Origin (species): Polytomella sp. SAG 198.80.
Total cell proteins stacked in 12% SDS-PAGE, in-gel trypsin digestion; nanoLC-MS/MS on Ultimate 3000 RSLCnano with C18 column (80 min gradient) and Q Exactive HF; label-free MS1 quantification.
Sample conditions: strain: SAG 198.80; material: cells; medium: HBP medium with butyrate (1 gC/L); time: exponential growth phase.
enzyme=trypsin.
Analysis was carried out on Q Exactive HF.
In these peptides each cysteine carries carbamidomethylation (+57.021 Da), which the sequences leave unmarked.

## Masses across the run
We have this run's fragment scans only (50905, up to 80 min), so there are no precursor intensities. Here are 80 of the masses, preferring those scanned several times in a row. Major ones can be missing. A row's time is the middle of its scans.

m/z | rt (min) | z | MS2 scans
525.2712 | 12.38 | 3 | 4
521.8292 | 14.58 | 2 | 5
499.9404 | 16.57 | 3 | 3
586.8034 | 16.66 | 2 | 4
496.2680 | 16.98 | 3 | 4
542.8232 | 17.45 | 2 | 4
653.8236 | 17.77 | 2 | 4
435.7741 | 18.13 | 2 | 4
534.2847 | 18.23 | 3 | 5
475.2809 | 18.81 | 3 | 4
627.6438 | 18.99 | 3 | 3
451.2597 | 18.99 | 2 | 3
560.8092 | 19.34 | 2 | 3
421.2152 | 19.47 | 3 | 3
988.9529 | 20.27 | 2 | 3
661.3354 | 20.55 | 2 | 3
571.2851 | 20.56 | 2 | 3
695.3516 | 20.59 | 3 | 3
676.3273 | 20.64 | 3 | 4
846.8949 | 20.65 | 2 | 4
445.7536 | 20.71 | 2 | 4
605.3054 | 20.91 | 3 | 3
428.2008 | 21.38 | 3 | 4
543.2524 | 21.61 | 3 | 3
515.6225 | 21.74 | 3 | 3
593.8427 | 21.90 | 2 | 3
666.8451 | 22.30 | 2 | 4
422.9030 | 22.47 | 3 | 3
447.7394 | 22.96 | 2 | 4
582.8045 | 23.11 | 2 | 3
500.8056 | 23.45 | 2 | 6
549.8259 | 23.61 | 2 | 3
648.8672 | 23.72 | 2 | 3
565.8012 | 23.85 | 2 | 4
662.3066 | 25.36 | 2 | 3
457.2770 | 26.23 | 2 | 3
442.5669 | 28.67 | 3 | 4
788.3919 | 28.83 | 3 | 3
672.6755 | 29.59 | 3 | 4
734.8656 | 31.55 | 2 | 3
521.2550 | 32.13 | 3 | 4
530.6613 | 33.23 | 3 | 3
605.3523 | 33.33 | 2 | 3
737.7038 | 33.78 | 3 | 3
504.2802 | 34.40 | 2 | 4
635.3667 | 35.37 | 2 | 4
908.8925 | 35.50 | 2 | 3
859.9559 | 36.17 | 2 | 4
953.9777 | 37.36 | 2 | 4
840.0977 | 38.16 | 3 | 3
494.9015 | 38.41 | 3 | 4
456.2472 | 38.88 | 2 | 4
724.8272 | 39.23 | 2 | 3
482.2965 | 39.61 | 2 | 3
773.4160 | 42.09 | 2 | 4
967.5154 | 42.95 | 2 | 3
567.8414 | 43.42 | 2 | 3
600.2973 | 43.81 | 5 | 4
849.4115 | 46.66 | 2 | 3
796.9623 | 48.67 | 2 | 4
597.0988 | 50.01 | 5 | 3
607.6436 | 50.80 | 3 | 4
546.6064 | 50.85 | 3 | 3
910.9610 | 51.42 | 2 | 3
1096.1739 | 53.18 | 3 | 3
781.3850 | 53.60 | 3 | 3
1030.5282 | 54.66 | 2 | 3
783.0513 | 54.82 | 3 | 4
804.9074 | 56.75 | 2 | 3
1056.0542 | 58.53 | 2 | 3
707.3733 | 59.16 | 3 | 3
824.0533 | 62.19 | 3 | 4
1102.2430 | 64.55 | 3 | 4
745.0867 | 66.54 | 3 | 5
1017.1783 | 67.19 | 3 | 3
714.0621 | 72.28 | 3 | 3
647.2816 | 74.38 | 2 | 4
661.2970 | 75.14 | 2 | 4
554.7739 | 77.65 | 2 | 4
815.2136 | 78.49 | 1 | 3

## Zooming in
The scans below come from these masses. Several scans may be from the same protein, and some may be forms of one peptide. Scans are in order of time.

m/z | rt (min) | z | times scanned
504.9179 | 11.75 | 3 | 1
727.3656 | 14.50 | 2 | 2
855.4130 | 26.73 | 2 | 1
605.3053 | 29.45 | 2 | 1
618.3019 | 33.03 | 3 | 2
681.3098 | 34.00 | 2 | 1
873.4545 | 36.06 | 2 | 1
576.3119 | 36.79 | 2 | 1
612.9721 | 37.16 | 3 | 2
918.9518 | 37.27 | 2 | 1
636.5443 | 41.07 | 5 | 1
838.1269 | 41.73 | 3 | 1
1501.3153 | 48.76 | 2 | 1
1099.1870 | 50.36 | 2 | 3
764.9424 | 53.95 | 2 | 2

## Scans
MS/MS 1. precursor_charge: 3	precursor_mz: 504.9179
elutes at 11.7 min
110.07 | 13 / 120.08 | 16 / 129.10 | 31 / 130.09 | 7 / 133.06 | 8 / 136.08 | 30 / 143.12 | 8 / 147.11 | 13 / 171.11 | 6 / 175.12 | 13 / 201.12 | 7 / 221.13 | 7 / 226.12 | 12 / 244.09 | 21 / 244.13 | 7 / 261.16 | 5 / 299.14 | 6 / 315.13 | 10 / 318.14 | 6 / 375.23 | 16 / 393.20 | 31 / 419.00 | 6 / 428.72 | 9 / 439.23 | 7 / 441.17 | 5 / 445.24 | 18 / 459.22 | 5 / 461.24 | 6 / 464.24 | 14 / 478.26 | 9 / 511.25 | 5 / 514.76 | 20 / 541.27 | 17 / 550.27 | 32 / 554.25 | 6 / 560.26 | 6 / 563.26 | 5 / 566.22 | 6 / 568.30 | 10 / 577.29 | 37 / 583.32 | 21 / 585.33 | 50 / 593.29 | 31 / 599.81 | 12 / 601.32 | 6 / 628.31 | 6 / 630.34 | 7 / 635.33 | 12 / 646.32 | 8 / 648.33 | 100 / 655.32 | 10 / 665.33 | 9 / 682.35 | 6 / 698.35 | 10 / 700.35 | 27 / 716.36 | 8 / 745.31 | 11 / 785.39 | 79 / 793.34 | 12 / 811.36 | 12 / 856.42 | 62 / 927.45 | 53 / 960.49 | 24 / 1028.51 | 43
Peaks accounted for: Imm-H = 110.07 | int(AV-CO) = 143.12 | int(AV) = 171.11 | y1 = 175.12 | int(LS) = 201.12 | int(ATA-H2O) = 226.12 | b2 = 244.09 | int(ATA) = 244.13 | b3 = 315.13 | y3 = 375.23 | y7++ = 393.20 | y8++ = 428.72 | y9++ = 464.24 | y10++ = 514.76 | y11-H2O++ = 541.27 | y11++ = 550.27 | y5-NH3 = 560.26 | y5 = 577.29 | y12++ = 599.81 | y13++ = 635.33 | y6 = 648.33 | y7 = 785.39 | y8 = 856.42 | y9 = 927.45 | y10 = 1028.51
Peptide call: DQAVATAAHASDLSR - confident, 99%

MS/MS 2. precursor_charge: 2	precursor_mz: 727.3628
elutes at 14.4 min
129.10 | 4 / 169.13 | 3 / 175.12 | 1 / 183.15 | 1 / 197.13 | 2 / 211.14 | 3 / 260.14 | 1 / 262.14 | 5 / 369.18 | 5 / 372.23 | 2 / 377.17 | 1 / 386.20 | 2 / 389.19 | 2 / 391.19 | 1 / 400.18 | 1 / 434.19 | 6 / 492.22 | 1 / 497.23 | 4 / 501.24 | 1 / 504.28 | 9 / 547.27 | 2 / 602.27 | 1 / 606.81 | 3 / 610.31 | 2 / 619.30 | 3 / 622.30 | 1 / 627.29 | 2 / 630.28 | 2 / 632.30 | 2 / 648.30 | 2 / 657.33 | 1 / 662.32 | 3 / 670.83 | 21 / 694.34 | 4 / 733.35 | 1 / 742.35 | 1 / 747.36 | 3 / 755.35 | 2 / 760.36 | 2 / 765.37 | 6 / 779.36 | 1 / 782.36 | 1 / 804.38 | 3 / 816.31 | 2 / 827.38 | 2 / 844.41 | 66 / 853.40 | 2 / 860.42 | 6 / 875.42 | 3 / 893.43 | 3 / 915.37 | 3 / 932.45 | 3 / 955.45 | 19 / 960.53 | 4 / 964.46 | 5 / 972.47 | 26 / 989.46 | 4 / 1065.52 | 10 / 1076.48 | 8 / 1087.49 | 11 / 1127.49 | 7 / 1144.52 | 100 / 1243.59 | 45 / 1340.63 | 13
Peaks accounted for: int(PV-CO) = 169.13 | y1 = 175.12 | a2 = 183.15 | int(PV) = 197.13 | b2 = 211.14 | int(PVGD) = 369.18 | y3 = 391.19 | int(VGDQ) = 400.18 | int(PVGDQ) = 497.23 | y4 = 504.28 | y5-NH3 = 602.27 | b6 = 610.31 | y5 = 619.30 | y11++ = 622.30 | y12-NH3++ = 662.32 | y12++ = 670.83 | y6 = 747.36 | y7-NH3 = 827.38 | y7 = 844.41 | b9-H2O = 932.45 | y8-NH3 = 955.45 | y8 = 972.47 | y9 = 1087.49 | y10-NH3 = 1127.49 | y10 = 1144.52 | y11 = 1243.59 | y12 = 1340.63
Peptide call: IPVGDQPQDIESR - probable, 90%

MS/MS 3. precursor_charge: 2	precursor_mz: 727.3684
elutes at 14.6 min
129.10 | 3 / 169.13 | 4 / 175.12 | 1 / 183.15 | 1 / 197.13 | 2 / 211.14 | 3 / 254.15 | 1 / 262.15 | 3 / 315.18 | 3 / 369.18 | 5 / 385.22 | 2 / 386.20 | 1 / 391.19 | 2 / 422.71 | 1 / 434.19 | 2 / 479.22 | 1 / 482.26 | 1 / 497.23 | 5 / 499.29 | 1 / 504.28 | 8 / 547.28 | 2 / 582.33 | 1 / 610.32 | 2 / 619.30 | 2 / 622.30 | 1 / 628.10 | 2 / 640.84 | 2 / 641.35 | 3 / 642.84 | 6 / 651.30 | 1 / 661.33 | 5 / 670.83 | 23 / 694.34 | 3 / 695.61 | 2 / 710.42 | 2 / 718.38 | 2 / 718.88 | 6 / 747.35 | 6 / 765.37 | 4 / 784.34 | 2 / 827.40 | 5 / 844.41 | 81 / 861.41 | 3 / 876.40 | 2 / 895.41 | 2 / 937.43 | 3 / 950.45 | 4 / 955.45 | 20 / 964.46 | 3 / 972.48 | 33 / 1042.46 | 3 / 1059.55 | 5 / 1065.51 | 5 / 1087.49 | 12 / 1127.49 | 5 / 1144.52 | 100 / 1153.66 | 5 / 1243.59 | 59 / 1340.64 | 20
Same precursor as scan 2 and at about the same time. Shared peaks include scan 2's y7, y8, y9, y10, y11, y11++, y12 and y12++.
Peaks accounted for: int(PV-CO) = 169.13 | y1 = 175.12 | a2 = 183.15 | int(PV) = 197.13 | b2 = 211.14 | int(PVG) = 254.15 | y2 = 262.15 | int(PVGD) = 369.18 | y3 = 391.19 | y7++ = 422.71 | b5 = 482.26 | int(PVGDQ) = 497.23 | y4 = 504.28 | a6 = 582.33 | b6 = 610.32 | y5 = 619.30 | y11++ = 622.30 | y12++ = 670.83 | y6 = 747.35 | y7-NH3 = 827.40 | y7 = 844.41 | b9 = 950.45 | y8-NH3 = 955.45 | y8 = 972.48 | y9 = 1087.49 | y10-NH3 = 1127.49 | y10 = 1144.52 | y11 = 1243.59 | y12 = 1340.64
Peptide call: IPVGDQPQDIESR - confident, 99%

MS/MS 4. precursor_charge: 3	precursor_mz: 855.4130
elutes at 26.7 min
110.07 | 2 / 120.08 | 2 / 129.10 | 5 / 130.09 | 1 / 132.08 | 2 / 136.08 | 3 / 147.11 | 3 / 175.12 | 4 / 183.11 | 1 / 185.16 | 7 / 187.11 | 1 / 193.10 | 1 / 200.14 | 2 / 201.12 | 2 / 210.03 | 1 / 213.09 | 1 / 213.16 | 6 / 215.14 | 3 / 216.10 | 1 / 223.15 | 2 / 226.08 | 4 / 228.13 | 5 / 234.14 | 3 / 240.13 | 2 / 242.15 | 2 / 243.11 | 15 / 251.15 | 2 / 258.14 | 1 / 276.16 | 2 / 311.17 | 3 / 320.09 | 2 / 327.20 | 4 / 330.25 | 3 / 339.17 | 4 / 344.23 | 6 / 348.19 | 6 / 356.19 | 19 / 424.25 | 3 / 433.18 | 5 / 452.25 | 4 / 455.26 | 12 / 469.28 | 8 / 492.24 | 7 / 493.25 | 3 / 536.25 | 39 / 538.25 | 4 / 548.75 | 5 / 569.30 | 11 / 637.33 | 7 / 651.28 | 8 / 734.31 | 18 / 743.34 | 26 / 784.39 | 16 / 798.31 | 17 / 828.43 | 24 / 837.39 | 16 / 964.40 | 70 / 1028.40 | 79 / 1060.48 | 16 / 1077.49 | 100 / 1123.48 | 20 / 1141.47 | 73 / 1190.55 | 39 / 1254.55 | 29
Peaks accounted for: no ion series assigned
Peptide call: not identified

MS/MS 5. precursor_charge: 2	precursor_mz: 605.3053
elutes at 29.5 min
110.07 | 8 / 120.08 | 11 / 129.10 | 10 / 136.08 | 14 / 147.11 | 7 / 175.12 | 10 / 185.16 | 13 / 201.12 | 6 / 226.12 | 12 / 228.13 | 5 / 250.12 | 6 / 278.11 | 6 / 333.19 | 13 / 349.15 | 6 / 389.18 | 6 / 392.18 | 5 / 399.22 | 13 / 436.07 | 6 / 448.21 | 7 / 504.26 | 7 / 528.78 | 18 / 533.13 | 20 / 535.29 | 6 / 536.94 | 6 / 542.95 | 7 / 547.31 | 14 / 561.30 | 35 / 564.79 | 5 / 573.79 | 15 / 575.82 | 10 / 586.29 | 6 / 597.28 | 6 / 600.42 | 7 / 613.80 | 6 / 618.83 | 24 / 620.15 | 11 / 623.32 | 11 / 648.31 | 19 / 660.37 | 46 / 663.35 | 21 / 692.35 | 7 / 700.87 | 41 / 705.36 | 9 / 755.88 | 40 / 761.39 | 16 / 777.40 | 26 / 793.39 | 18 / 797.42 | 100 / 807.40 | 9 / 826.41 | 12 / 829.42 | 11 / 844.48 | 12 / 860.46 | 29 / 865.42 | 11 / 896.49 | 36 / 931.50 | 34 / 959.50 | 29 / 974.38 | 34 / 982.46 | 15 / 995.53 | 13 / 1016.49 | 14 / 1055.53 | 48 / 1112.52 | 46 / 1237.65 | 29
Peaks accounted for: Imm-Y = 136.08 | y1 = 175.12 | a2 = 250.12 | b2 = 278.11 | b3 = 349.15 | b4 = 448.21 | b5 = 561.30 | y6 = 648.31 | y7 = 761.39 | y8 = 860.46 | y9 = 931.50 | b10-H2O = 1016.49
Peptide call: NYAVLAGDVMR selected as M+1 - confident, 98%

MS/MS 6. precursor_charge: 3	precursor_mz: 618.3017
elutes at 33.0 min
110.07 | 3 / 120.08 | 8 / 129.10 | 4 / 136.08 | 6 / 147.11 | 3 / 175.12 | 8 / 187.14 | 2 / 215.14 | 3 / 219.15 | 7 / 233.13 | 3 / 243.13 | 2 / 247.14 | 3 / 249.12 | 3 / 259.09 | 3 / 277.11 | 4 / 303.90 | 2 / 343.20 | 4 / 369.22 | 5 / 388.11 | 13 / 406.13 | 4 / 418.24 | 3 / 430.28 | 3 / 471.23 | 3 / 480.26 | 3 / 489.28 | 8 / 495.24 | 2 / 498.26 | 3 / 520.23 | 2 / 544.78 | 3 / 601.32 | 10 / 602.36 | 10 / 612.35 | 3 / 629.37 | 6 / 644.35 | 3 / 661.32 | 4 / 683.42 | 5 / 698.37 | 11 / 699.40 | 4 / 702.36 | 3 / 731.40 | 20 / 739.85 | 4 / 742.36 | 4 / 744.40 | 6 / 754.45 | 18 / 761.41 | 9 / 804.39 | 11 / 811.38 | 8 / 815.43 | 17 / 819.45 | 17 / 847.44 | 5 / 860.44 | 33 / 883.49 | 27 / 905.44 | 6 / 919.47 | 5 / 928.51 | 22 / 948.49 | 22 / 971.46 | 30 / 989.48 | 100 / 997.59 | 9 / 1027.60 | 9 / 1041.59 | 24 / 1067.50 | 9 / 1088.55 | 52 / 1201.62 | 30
Peaks accounted for: Imm-F = 120.08 | y1 = 175.12 | int(EI-CO) = 215.14 | a2 = 219.15 | int(EI) = 243.13 | b2 = 247.14 | int(EEM[+15.9949]-H2O) = 388.11 | int(EEM[+15.9949]) = 406.13 | y3 = 418.24 | y4 = 489.28 | y8++ = 495.24 | y9++ = 544.78 | y10++ = 601.32 | y5 = 602.36 | y6 = 731.40 | y7 = 860.44 | y8-H2O = 971.46 | y8 = 989.48 | y9 = 1088.55
Peptide call: VFEEM[+15.9949]LVEEEIAKDR - confident, 99%

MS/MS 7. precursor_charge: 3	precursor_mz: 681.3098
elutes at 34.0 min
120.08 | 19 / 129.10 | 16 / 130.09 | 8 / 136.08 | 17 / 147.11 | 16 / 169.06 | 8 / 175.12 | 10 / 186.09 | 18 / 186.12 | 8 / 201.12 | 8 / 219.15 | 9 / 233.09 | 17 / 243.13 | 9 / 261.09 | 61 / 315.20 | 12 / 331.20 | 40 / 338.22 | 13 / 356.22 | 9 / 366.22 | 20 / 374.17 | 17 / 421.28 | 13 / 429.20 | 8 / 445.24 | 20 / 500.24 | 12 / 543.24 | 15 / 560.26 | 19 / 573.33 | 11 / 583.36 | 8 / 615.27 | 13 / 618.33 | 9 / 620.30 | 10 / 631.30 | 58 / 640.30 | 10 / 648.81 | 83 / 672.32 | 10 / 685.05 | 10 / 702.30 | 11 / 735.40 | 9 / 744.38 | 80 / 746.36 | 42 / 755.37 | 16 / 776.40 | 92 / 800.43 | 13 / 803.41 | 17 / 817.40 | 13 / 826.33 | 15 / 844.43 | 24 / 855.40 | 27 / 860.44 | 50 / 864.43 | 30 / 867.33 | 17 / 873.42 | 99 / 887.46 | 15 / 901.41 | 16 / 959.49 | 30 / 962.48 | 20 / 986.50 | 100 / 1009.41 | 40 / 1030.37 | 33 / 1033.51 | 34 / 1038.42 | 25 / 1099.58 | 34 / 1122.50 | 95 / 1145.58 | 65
Peaks accounted for: no ion series assigned
Peptide call: unidentified
Several fragments fit a peptide of similar m/z: MEILELADNPSK (2+), giving y1 = 147.11 | b2 = 261.09 | y3 = 331.20 | y4 = 445.24 | y6 = 631.30 | y7 = 744.38 | b7 = 800.43

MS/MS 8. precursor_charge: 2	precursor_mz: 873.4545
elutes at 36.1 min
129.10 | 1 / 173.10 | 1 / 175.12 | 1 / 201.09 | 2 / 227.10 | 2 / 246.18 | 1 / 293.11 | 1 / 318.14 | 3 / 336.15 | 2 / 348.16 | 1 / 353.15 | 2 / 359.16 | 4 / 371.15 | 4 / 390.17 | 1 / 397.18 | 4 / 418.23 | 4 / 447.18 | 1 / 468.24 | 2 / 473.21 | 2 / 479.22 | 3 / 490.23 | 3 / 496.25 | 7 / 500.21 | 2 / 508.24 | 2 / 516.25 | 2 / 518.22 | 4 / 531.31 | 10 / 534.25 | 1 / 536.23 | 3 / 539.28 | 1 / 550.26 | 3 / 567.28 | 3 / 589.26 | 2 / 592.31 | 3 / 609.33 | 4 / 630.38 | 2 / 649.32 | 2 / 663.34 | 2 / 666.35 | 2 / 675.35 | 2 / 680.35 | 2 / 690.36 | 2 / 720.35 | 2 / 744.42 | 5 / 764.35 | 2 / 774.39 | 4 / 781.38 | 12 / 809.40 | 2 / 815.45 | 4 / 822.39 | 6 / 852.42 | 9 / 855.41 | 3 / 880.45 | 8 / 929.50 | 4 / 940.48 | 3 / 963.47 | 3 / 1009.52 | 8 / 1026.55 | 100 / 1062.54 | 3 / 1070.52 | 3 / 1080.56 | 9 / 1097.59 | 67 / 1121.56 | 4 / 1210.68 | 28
Peaks accounted for: y1-H2O = 129.10 | b2 = 201.09 | y2 = 246.18 | int(STF-H2O) = 318.14 | int(STF) = 336.15 | b4-H2O = 371.15 | int(PNAN) = 397.18 | y4 = 418.23 | int(PNANV) = 496.25 | a5 = 508.24 | b5-H2O = 518.22 | y5 = 531.31 | b5 = 536.23 | y6 = 630.38 | b6 = 649.32 | b7 = 720.35 | y7 = 744.42 | y8 = 815.45 | y9 = 929.50 | y10-NH3 = 1009.52 | y10 = 1026.55 | y11-NH3 = 1080.56 | y11 = 1097.59 | y12 = 1210.68
Peptide call: AESTFIAPNANVLGDVK - confident, 99%

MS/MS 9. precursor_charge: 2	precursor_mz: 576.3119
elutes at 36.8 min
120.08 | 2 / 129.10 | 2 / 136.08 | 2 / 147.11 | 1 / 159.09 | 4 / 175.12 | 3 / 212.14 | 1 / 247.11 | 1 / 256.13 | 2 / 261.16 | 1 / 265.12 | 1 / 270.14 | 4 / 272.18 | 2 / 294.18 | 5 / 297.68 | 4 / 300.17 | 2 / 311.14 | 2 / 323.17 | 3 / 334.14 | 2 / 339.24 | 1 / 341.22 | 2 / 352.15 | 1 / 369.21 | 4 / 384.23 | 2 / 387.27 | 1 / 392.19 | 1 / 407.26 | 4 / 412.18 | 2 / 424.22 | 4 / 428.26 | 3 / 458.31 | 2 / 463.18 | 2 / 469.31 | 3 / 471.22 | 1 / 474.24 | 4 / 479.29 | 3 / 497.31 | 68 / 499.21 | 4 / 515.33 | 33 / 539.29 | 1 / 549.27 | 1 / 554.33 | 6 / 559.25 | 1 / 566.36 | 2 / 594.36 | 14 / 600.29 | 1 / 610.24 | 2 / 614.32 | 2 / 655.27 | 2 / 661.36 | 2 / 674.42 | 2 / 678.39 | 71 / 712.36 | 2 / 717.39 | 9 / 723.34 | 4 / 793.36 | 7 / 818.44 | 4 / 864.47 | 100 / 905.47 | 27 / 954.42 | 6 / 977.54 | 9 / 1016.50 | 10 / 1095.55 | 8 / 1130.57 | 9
Peaks accounted for: Imm-Y = 136.08 | Imm-W = 159.09 | y1 = 175.12 | b3-H2O = 270.14 | int(IW-CO) = 272.18 | int(IW) = 300.17 | int(GAVL) = 341.22 | y3 = 387.27 | y7-NH3++ = 424.22 | y4 = 458.31 | b4 = 474.24 | y5 = 515.33 | y6-NH3 = 661.36 | y6 = 678.39 | y7 = 864.47 | y8 = 977.54
Peptide call: SSIWYGAVLR - confident, 99%

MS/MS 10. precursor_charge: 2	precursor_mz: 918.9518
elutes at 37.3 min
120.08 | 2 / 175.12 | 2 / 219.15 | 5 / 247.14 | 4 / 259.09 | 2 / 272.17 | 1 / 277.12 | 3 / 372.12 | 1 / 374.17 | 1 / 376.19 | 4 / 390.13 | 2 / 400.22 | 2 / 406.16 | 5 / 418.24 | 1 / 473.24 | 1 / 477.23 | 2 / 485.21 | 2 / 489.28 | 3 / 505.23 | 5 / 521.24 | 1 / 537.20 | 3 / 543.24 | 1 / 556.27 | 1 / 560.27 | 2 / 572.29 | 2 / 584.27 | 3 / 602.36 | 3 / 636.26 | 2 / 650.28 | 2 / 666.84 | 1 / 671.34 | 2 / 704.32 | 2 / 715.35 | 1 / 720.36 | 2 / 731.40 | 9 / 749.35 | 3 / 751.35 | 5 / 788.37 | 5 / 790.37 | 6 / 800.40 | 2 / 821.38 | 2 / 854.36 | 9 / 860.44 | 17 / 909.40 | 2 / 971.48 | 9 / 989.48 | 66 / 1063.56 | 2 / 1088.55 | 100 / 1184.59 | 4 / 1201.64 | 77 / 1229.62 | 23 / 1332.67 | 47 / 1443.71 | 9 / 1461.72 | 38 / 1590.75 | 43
Against scan 6, the neutral mass is about 15.99 Da lighter. Shared peaks include scan 6's y1, y3, y4, y5, y6, y7, y8 and y9.
Peaks accounted for: Imm-F = 120.08 | y1 = 175.12 | a2 = 219.15 | b2 = 247.14 | int(EE) = 259.09 | int(FE) = 277.12 | int(EEM-H2O) = 372.12 | int(EML) = 374.17 | b3 = 376.19 | int(EEM) = 390.13 | int(FEE) = 406.16 | y3 = 418.24 | int(EMLV) = 473.24 | a4 = 477.23 | y4 = 489.28 | b4 = 505.23 | int(FEEM) = 537.20 | y5 = 602.36 | b5 = 636.26 | y11++ = 666.84 | y6 = 731.40 | b6 = 749.35 | y7 = 860.44 | y8-H2O = 971.48 | y8 = 989.48 | y9 = 1088.55 | y10 = 1201.64 | y11 = 1332.67 | y12-H2O = 1443.71 | y12 = 1461.72 | y13 = 1590.75
Peptide call: VFEEMLVEEEIAKDR - confident, 99%

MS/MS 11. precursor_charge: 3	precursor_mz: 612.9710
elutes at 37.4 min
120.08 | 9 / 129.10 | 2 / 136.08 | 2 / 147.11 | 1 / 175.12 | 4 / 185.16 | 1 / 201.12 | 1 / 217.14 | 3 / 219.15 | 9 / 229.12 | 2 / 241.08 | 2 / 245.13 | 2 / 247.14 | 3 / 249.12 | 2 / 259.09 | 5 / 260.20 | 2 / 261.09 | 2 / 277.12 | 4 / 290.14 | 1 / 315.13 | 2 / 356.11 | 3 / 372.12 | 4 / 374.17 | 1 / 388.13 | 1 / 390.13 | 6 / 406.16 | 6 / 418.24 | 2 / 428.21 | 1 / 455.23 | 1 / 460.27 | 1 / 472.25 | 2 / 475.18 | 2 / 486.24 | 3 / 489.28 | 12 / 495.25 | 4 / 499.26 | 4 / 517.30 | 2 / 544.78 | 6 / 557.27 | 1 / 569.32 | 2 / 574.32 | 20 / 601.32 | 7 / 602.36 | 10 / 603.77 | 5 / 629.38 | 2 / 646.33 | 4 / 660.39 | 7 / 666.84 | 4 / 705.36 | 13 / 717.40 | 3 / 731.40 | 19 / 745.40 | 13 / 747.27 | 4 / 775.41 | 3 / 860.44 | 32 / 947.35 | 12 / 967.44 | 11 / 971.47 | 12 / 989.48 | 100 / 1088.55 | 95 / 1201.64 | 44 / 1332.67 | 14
Same neutral mass as scan 10, in a different charge state and at about the same time. The peaks in common include that scan's y5, y6, y7, y8, y9, y10, y11 and y11++.
Peaks accounted for: Imm-F = 120.08 | y1 = 175.12 | int(VE-CO) = 201.12 | int(ML-CO) = 217.14 | a2 = 219.15 | int(VE) = 229.12 | int(EE-H2O) = 241.08 | int(ML) = 245.13 | b2 = 247.14 | int(FE-CO) = 249.12 | int(EE) = 259.09 | int(EM) = 261.09 | int(FE) = 277.12 | y2 = 290.14 | int(EEM-H2O) = 372.12 | int(EML) = 374.17 | int(EEE) = 388.13 | int(EEM) = 390.13 | int(FEE) = 406.16 | y3 = 418.24 | y4-NH3 = 472.25 | y8-H2O++ = 486.24 | y4 = 489.28 | y8++ = 495.25 | y9++ = 544.78 | y10++ = 601.32 | y5 = 602.36 | y11++ = 666.84 | y6 = 731.40 | y7 = 860.44 | y8-H2O = 971.47 | y8 = 989.48 | y9 = 1088.55 | y10 = 1201.64 | y11 = 1332.67
Peptide call: VFEEMLVEEEIAKDR - confident, 99%

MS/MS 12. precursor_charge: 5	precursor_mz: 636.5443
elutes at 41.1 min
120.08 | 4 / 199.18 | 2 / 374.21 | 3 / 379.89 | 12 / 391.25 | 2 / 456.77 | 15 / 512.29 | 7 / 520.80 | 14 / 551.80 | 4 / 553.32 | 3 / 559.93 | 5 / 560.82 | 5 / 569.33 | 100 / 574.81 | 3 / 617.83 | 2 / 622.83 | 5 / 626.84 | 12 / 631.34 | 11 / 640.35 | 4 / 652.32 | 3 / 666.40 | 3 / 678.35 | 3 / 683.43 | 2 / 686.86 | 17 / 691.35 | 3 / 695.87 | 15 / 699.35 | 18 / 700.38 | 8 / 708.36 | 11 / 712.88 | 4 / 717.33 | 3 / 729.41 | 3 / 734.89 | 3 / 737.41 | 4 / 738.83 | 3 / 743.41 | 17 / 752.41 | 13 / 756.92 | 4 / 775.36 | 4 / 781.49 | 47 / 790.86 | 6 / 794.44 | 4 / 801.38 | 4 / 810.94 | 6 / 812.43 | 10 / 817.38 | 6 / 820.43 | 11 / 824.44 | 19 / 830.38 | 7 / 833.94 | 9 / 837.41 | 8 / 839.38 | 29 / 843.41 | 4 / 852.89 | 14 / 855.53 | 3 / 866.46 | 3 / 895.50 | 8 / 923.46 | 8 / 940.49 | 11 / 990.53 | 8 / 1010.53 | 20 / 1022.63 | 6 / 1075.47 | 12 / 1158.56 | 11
Peaks accounted for: Imm-F = 120.08 | y10+++ = 379.89 | y8++ = 456.77 | y9-NH3++ = 512.29 | y9++ = 520.80 | y5-NH3 = 553.32 | y10-NH3++ = 560.82 | y10++ = 569.33 | y11-H2O++ = 617.83 | b11-H2O++ = 622.83 | y11++ = 626.84 | y6-NH3 = 666.40 | y6 = 683.43 | b12-H2O++ = 686.86 | b12++ = 695.87 | y12++ = 700.38 | b13-H2O++ = 743.41 | b13++ = 752.41 | y13++ = 756.92 | b14++ = 833.94 | y8-NH3 = 895.50
Peptide call: ELLEDKNLAVHQLYIFDPQTQLAARPR - probable, 90%

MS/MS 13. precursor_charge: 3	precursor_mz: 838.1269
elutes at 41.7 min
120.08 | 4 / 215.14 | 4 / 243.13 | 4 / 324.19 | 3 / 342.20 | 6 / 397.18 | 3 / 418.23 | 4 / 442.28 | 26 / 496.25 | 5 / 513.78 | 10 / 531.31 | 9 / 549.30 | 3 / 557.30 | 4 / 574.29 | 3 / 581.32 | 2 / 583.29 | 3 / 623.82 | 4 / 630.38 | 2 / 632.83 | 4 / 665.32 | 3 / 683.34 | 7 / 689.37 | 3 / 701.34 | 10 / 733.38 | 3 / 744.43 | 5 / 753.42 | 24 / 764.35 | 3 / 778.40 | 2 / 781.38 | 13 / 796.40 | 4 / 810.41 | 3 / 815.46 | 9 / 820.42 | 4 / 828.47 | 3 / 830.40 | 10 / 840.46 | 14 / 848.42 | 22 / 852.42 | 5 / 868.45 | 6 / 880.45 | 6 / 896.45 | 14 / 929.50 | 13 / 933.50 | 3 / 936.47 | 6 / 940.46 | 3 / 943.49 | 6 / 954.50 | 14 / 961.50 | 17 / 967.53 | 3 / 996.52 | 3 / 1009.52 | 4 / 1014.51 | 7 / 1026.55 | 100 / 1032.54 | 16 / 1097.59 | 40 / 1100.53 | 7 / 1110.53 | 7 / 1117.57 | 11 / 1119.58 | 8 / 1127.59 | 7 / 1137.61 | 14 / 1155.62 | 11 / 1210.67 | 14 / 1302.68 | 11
Compared with scan 8, the neutral mass is about 766.46 Da heavier. Shared peaks include that scan's y5, y6, y7, y8, y9, y10, y11 and y12. Shifted by that mass: that scan's b5 to 1302.68 (b12 here).
Peaks accounted for: Imm-F = 120.08 | a2 = 215.14 | b2 = 243.13 | b3-H2O = 324.19 | b3 = 342.20 | int(PNAN) = 397.18 | y4 = 418.23 | int(PNANV) = 496.25 | y10++ = 513.78 | y5 = 531.31 | y11++ = 549.30 | y6 = 630.38 | y7 = 744.43 | y8 = 815.46 | b16-H2O++ = 840.46 | y9 = 929.50 | y10-NH3 = 1009.52 | y10 = 1026.55 | y11 = 1097.59 | b11-H2O = 1137.61 | b11 = 1155.62 | y12 = 1210.67 | b12 = 1302.68
Peptide call: EIVLPSKAESTFIAPNANVLGDVK - confident, 99%

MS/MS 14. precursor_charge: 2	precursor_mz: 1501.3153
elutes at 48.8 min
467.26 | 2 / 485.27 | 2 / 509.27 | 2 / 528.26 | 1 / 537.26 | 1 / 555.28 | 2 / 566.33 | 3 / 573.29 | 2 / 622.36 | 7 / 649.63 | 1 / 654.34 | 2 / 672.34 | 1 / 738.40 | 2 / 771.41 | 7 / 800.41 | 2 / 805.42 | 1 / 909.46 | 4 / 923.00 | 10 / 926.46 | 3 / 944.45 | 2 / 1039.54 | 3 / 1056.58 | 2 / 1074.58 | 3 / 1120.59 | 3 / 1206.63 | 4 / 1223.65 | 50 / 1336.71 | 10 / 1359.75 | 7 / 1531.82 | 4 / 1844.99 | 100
Peaks accounted for: b6-H2O = 555.28 | b6 = 573.29 | b7-H2O = 654.34 | b7 = 672.34 | y7 = 771.41 | b9 = 800.41 | y18++ = 923.00 | b11-H2O = 926.46 | b11 = 944.45 | b12-H2O = 1039.54 | y12-NH3 = 1206.63 | y12 = 1223.65 | y13 = 1336.71 | y18 = 1844.99
Peptide call: VESGSIVGAGSIVPPNTVIPAGQVWVGNPAK selected as M+1 - probable, 90%

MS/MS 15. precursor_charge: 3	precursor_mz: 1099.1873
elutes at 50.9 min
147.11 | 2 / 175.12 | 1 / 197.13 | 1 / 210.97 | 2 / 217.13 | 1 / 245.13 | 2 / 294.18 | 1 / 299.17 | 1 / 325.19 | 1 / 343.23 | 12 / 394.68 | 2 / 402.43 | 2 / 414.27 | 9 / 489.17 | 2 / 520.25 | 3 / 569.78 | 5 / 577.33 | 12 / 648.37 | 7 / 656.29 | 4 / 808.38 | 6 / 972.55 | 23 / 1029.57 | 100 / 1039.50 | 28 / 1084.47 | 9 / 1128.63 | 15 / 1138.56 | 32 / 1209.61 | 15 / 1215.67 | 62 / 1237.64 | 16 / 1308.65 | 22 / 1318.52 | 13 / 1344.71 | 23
Peaks accounted for: y1 = 147.11 | int(PV) = 197.13 | int(PNL) = 325.19 | y3 = 343.23 | y4 = 414.27 | y5 = 577.33 | y6 = 648.37 | y9 = 972.55 | y10 = 1029.57 | y11 = 1128.63 | y12 = 1215.67 | y13 = 1344.71
Peptide call: SAGQGMDELGSLM[+15.9949]LGNGGMQESVGPNLAYAPVK selected as M+1 - unlikely, 30%; SAGQGM[+15.9949]DELGSLMLGNGGMQESVGPNLAYAPVK selected as M+1 - unlikely, 30%; SAGQGMDELGSLMLGNGGM[+15.9949]QESVGPNLAYAPVK selected as M+1 - unlikely, 15%; SAGQGM[+15.9949]DELGSLMLGN[+0.9840]GGMQESVGPNLAYAPVK - unlikely, 5%

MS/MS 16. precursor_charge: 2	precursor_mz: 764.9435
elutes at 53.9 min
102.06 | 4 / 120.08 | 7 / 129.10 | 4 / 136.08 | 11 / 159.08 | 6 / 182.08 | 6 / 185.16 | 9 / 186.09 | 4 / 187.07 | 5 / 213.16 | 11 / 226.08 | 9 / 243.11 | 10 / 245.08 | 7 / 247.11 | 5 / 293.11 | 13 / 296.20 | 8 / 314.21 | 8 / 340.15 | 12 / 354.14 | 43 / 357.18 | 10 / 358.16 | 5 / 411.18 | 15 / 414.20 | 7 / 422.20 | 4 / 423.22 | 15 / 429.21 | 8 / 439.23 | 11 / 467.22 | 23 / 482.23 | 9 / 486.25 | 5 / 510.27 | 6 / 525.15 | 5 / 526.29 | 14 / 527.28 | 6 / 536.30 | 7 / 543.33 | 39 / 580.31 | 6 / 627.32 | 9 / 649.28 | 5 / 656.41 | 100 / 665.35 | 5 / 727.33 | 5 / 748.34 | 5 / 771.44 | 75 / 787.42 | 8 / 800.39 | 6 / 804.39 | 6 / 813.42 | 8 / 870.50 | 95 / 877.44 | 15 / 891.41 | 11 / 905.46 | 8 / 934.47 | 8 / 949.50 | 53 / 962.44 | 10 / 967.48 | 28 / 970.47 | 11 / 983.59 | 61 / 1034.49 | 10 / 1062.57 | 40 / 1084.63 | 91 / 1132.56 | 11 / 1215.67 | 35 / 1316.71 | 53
Peaks accounted for: a2 = 185.16 | b2 = 213.16 | b3-H2O = 296.20 | b3 = 314.21 | y5-NH3 = 526.29 | y5 = 543.33 | y6 = 656.41 | y7 = 771.44 | y8 = 870.50 | y9 = 983.59 | y10 = 1084.63 | y11 = 1215.67 | y12 = 1316.71
Peptide call: VLTMTLVDLPGLTR - confident, 99%

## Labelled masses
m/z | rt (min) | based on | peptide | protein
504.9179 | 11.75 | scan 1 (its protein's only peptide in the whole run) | DQAVATAAHASDLSR | Uncharacterized protein (A0A7S0V0N1) (rests on one peptide)
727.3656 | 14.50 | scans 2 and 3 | IPVGDQPQDIESR | Dynamin-type G domain-containing protein (A0A7S0UXT3)
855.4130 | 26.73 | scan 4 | unknown | -
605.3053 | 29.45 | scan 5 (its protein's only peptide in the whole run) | NYAVLAGDVMR selected as M+1 | Peptidyl-prolyl cis-trans isomerase (A0A7S0UUL1) (rests on one peptide)
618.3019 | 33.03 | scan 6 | VFEEM[+15.9949]LVEEEIAKDR | Gamma carbonic anhydrase (A0A7S0YK00)
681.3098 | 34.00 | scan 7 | unknown | -
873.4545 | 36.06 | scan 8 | AESTFIAPNANVLGDVK | Gamma carbonic anhydrase (A0A7S0YK00)
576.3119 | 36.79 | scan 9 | SSIWYGAVLR | Gamma carbonic anhydrase (A0A7S0YK00)
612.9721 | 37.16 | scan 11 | VFEEMLVEEEIAKDR | Gamma carbonic anhydrase (A0A7S0YK00)
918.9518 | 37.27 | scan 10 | VFEEMLVEEEIAKDR | Gamma carbonic anhydrase (A0A7S0YK00)
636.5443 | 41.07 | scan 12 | ELLEDKNLAVHQLYIFDPQTQLAARPR | Gamma carbonic anhydrase (A0A7S0YK00)
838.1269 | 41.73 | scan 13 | EIVLPSKAESTFIAPNANVLGDVK | Gamma carbonic anhydrase (A0A7S0YK00)
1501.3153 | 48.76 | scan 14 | VESGSIVGAGSIVPPNTVIPAGQVWVGNPAK selected as M+1 | Gamma carbonic anhydrase (A0A7S0YK00)
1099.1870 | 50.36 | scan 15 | SAGQGMDELGSLM[+15.9949]LGNGGMQESVGPNLAYAPVK selected as M+1 (modification uncertain) | Gamma carbonic anhydrase (A0A7S0YK00)
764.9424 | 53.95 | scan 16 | VLTMTLVDLPGLTR | Dynamin-type G domain-containing protein (A0A7S0UXT3)

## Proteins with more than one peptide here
- Scans 2, 3 and 16: 2 peptides of Dynamin-type G domain-containing protein (PPAR00522_LOCUS8377, A0A7S0UXT3, Polytomella parva). These scans cover residues 144-170 of its 341 residues.
- Scans 6, 8, 9, 10, 11, 12, 13, 14 and 15: 7 peptides of Gamma carbonic anhydrase (PPAR00522_LOCUS14646, A0A7S0YK00, Polytomella parva). These scans cover residues 37-69, 96-119, 124-133, 204-234 and 268-309 of its 310 residues.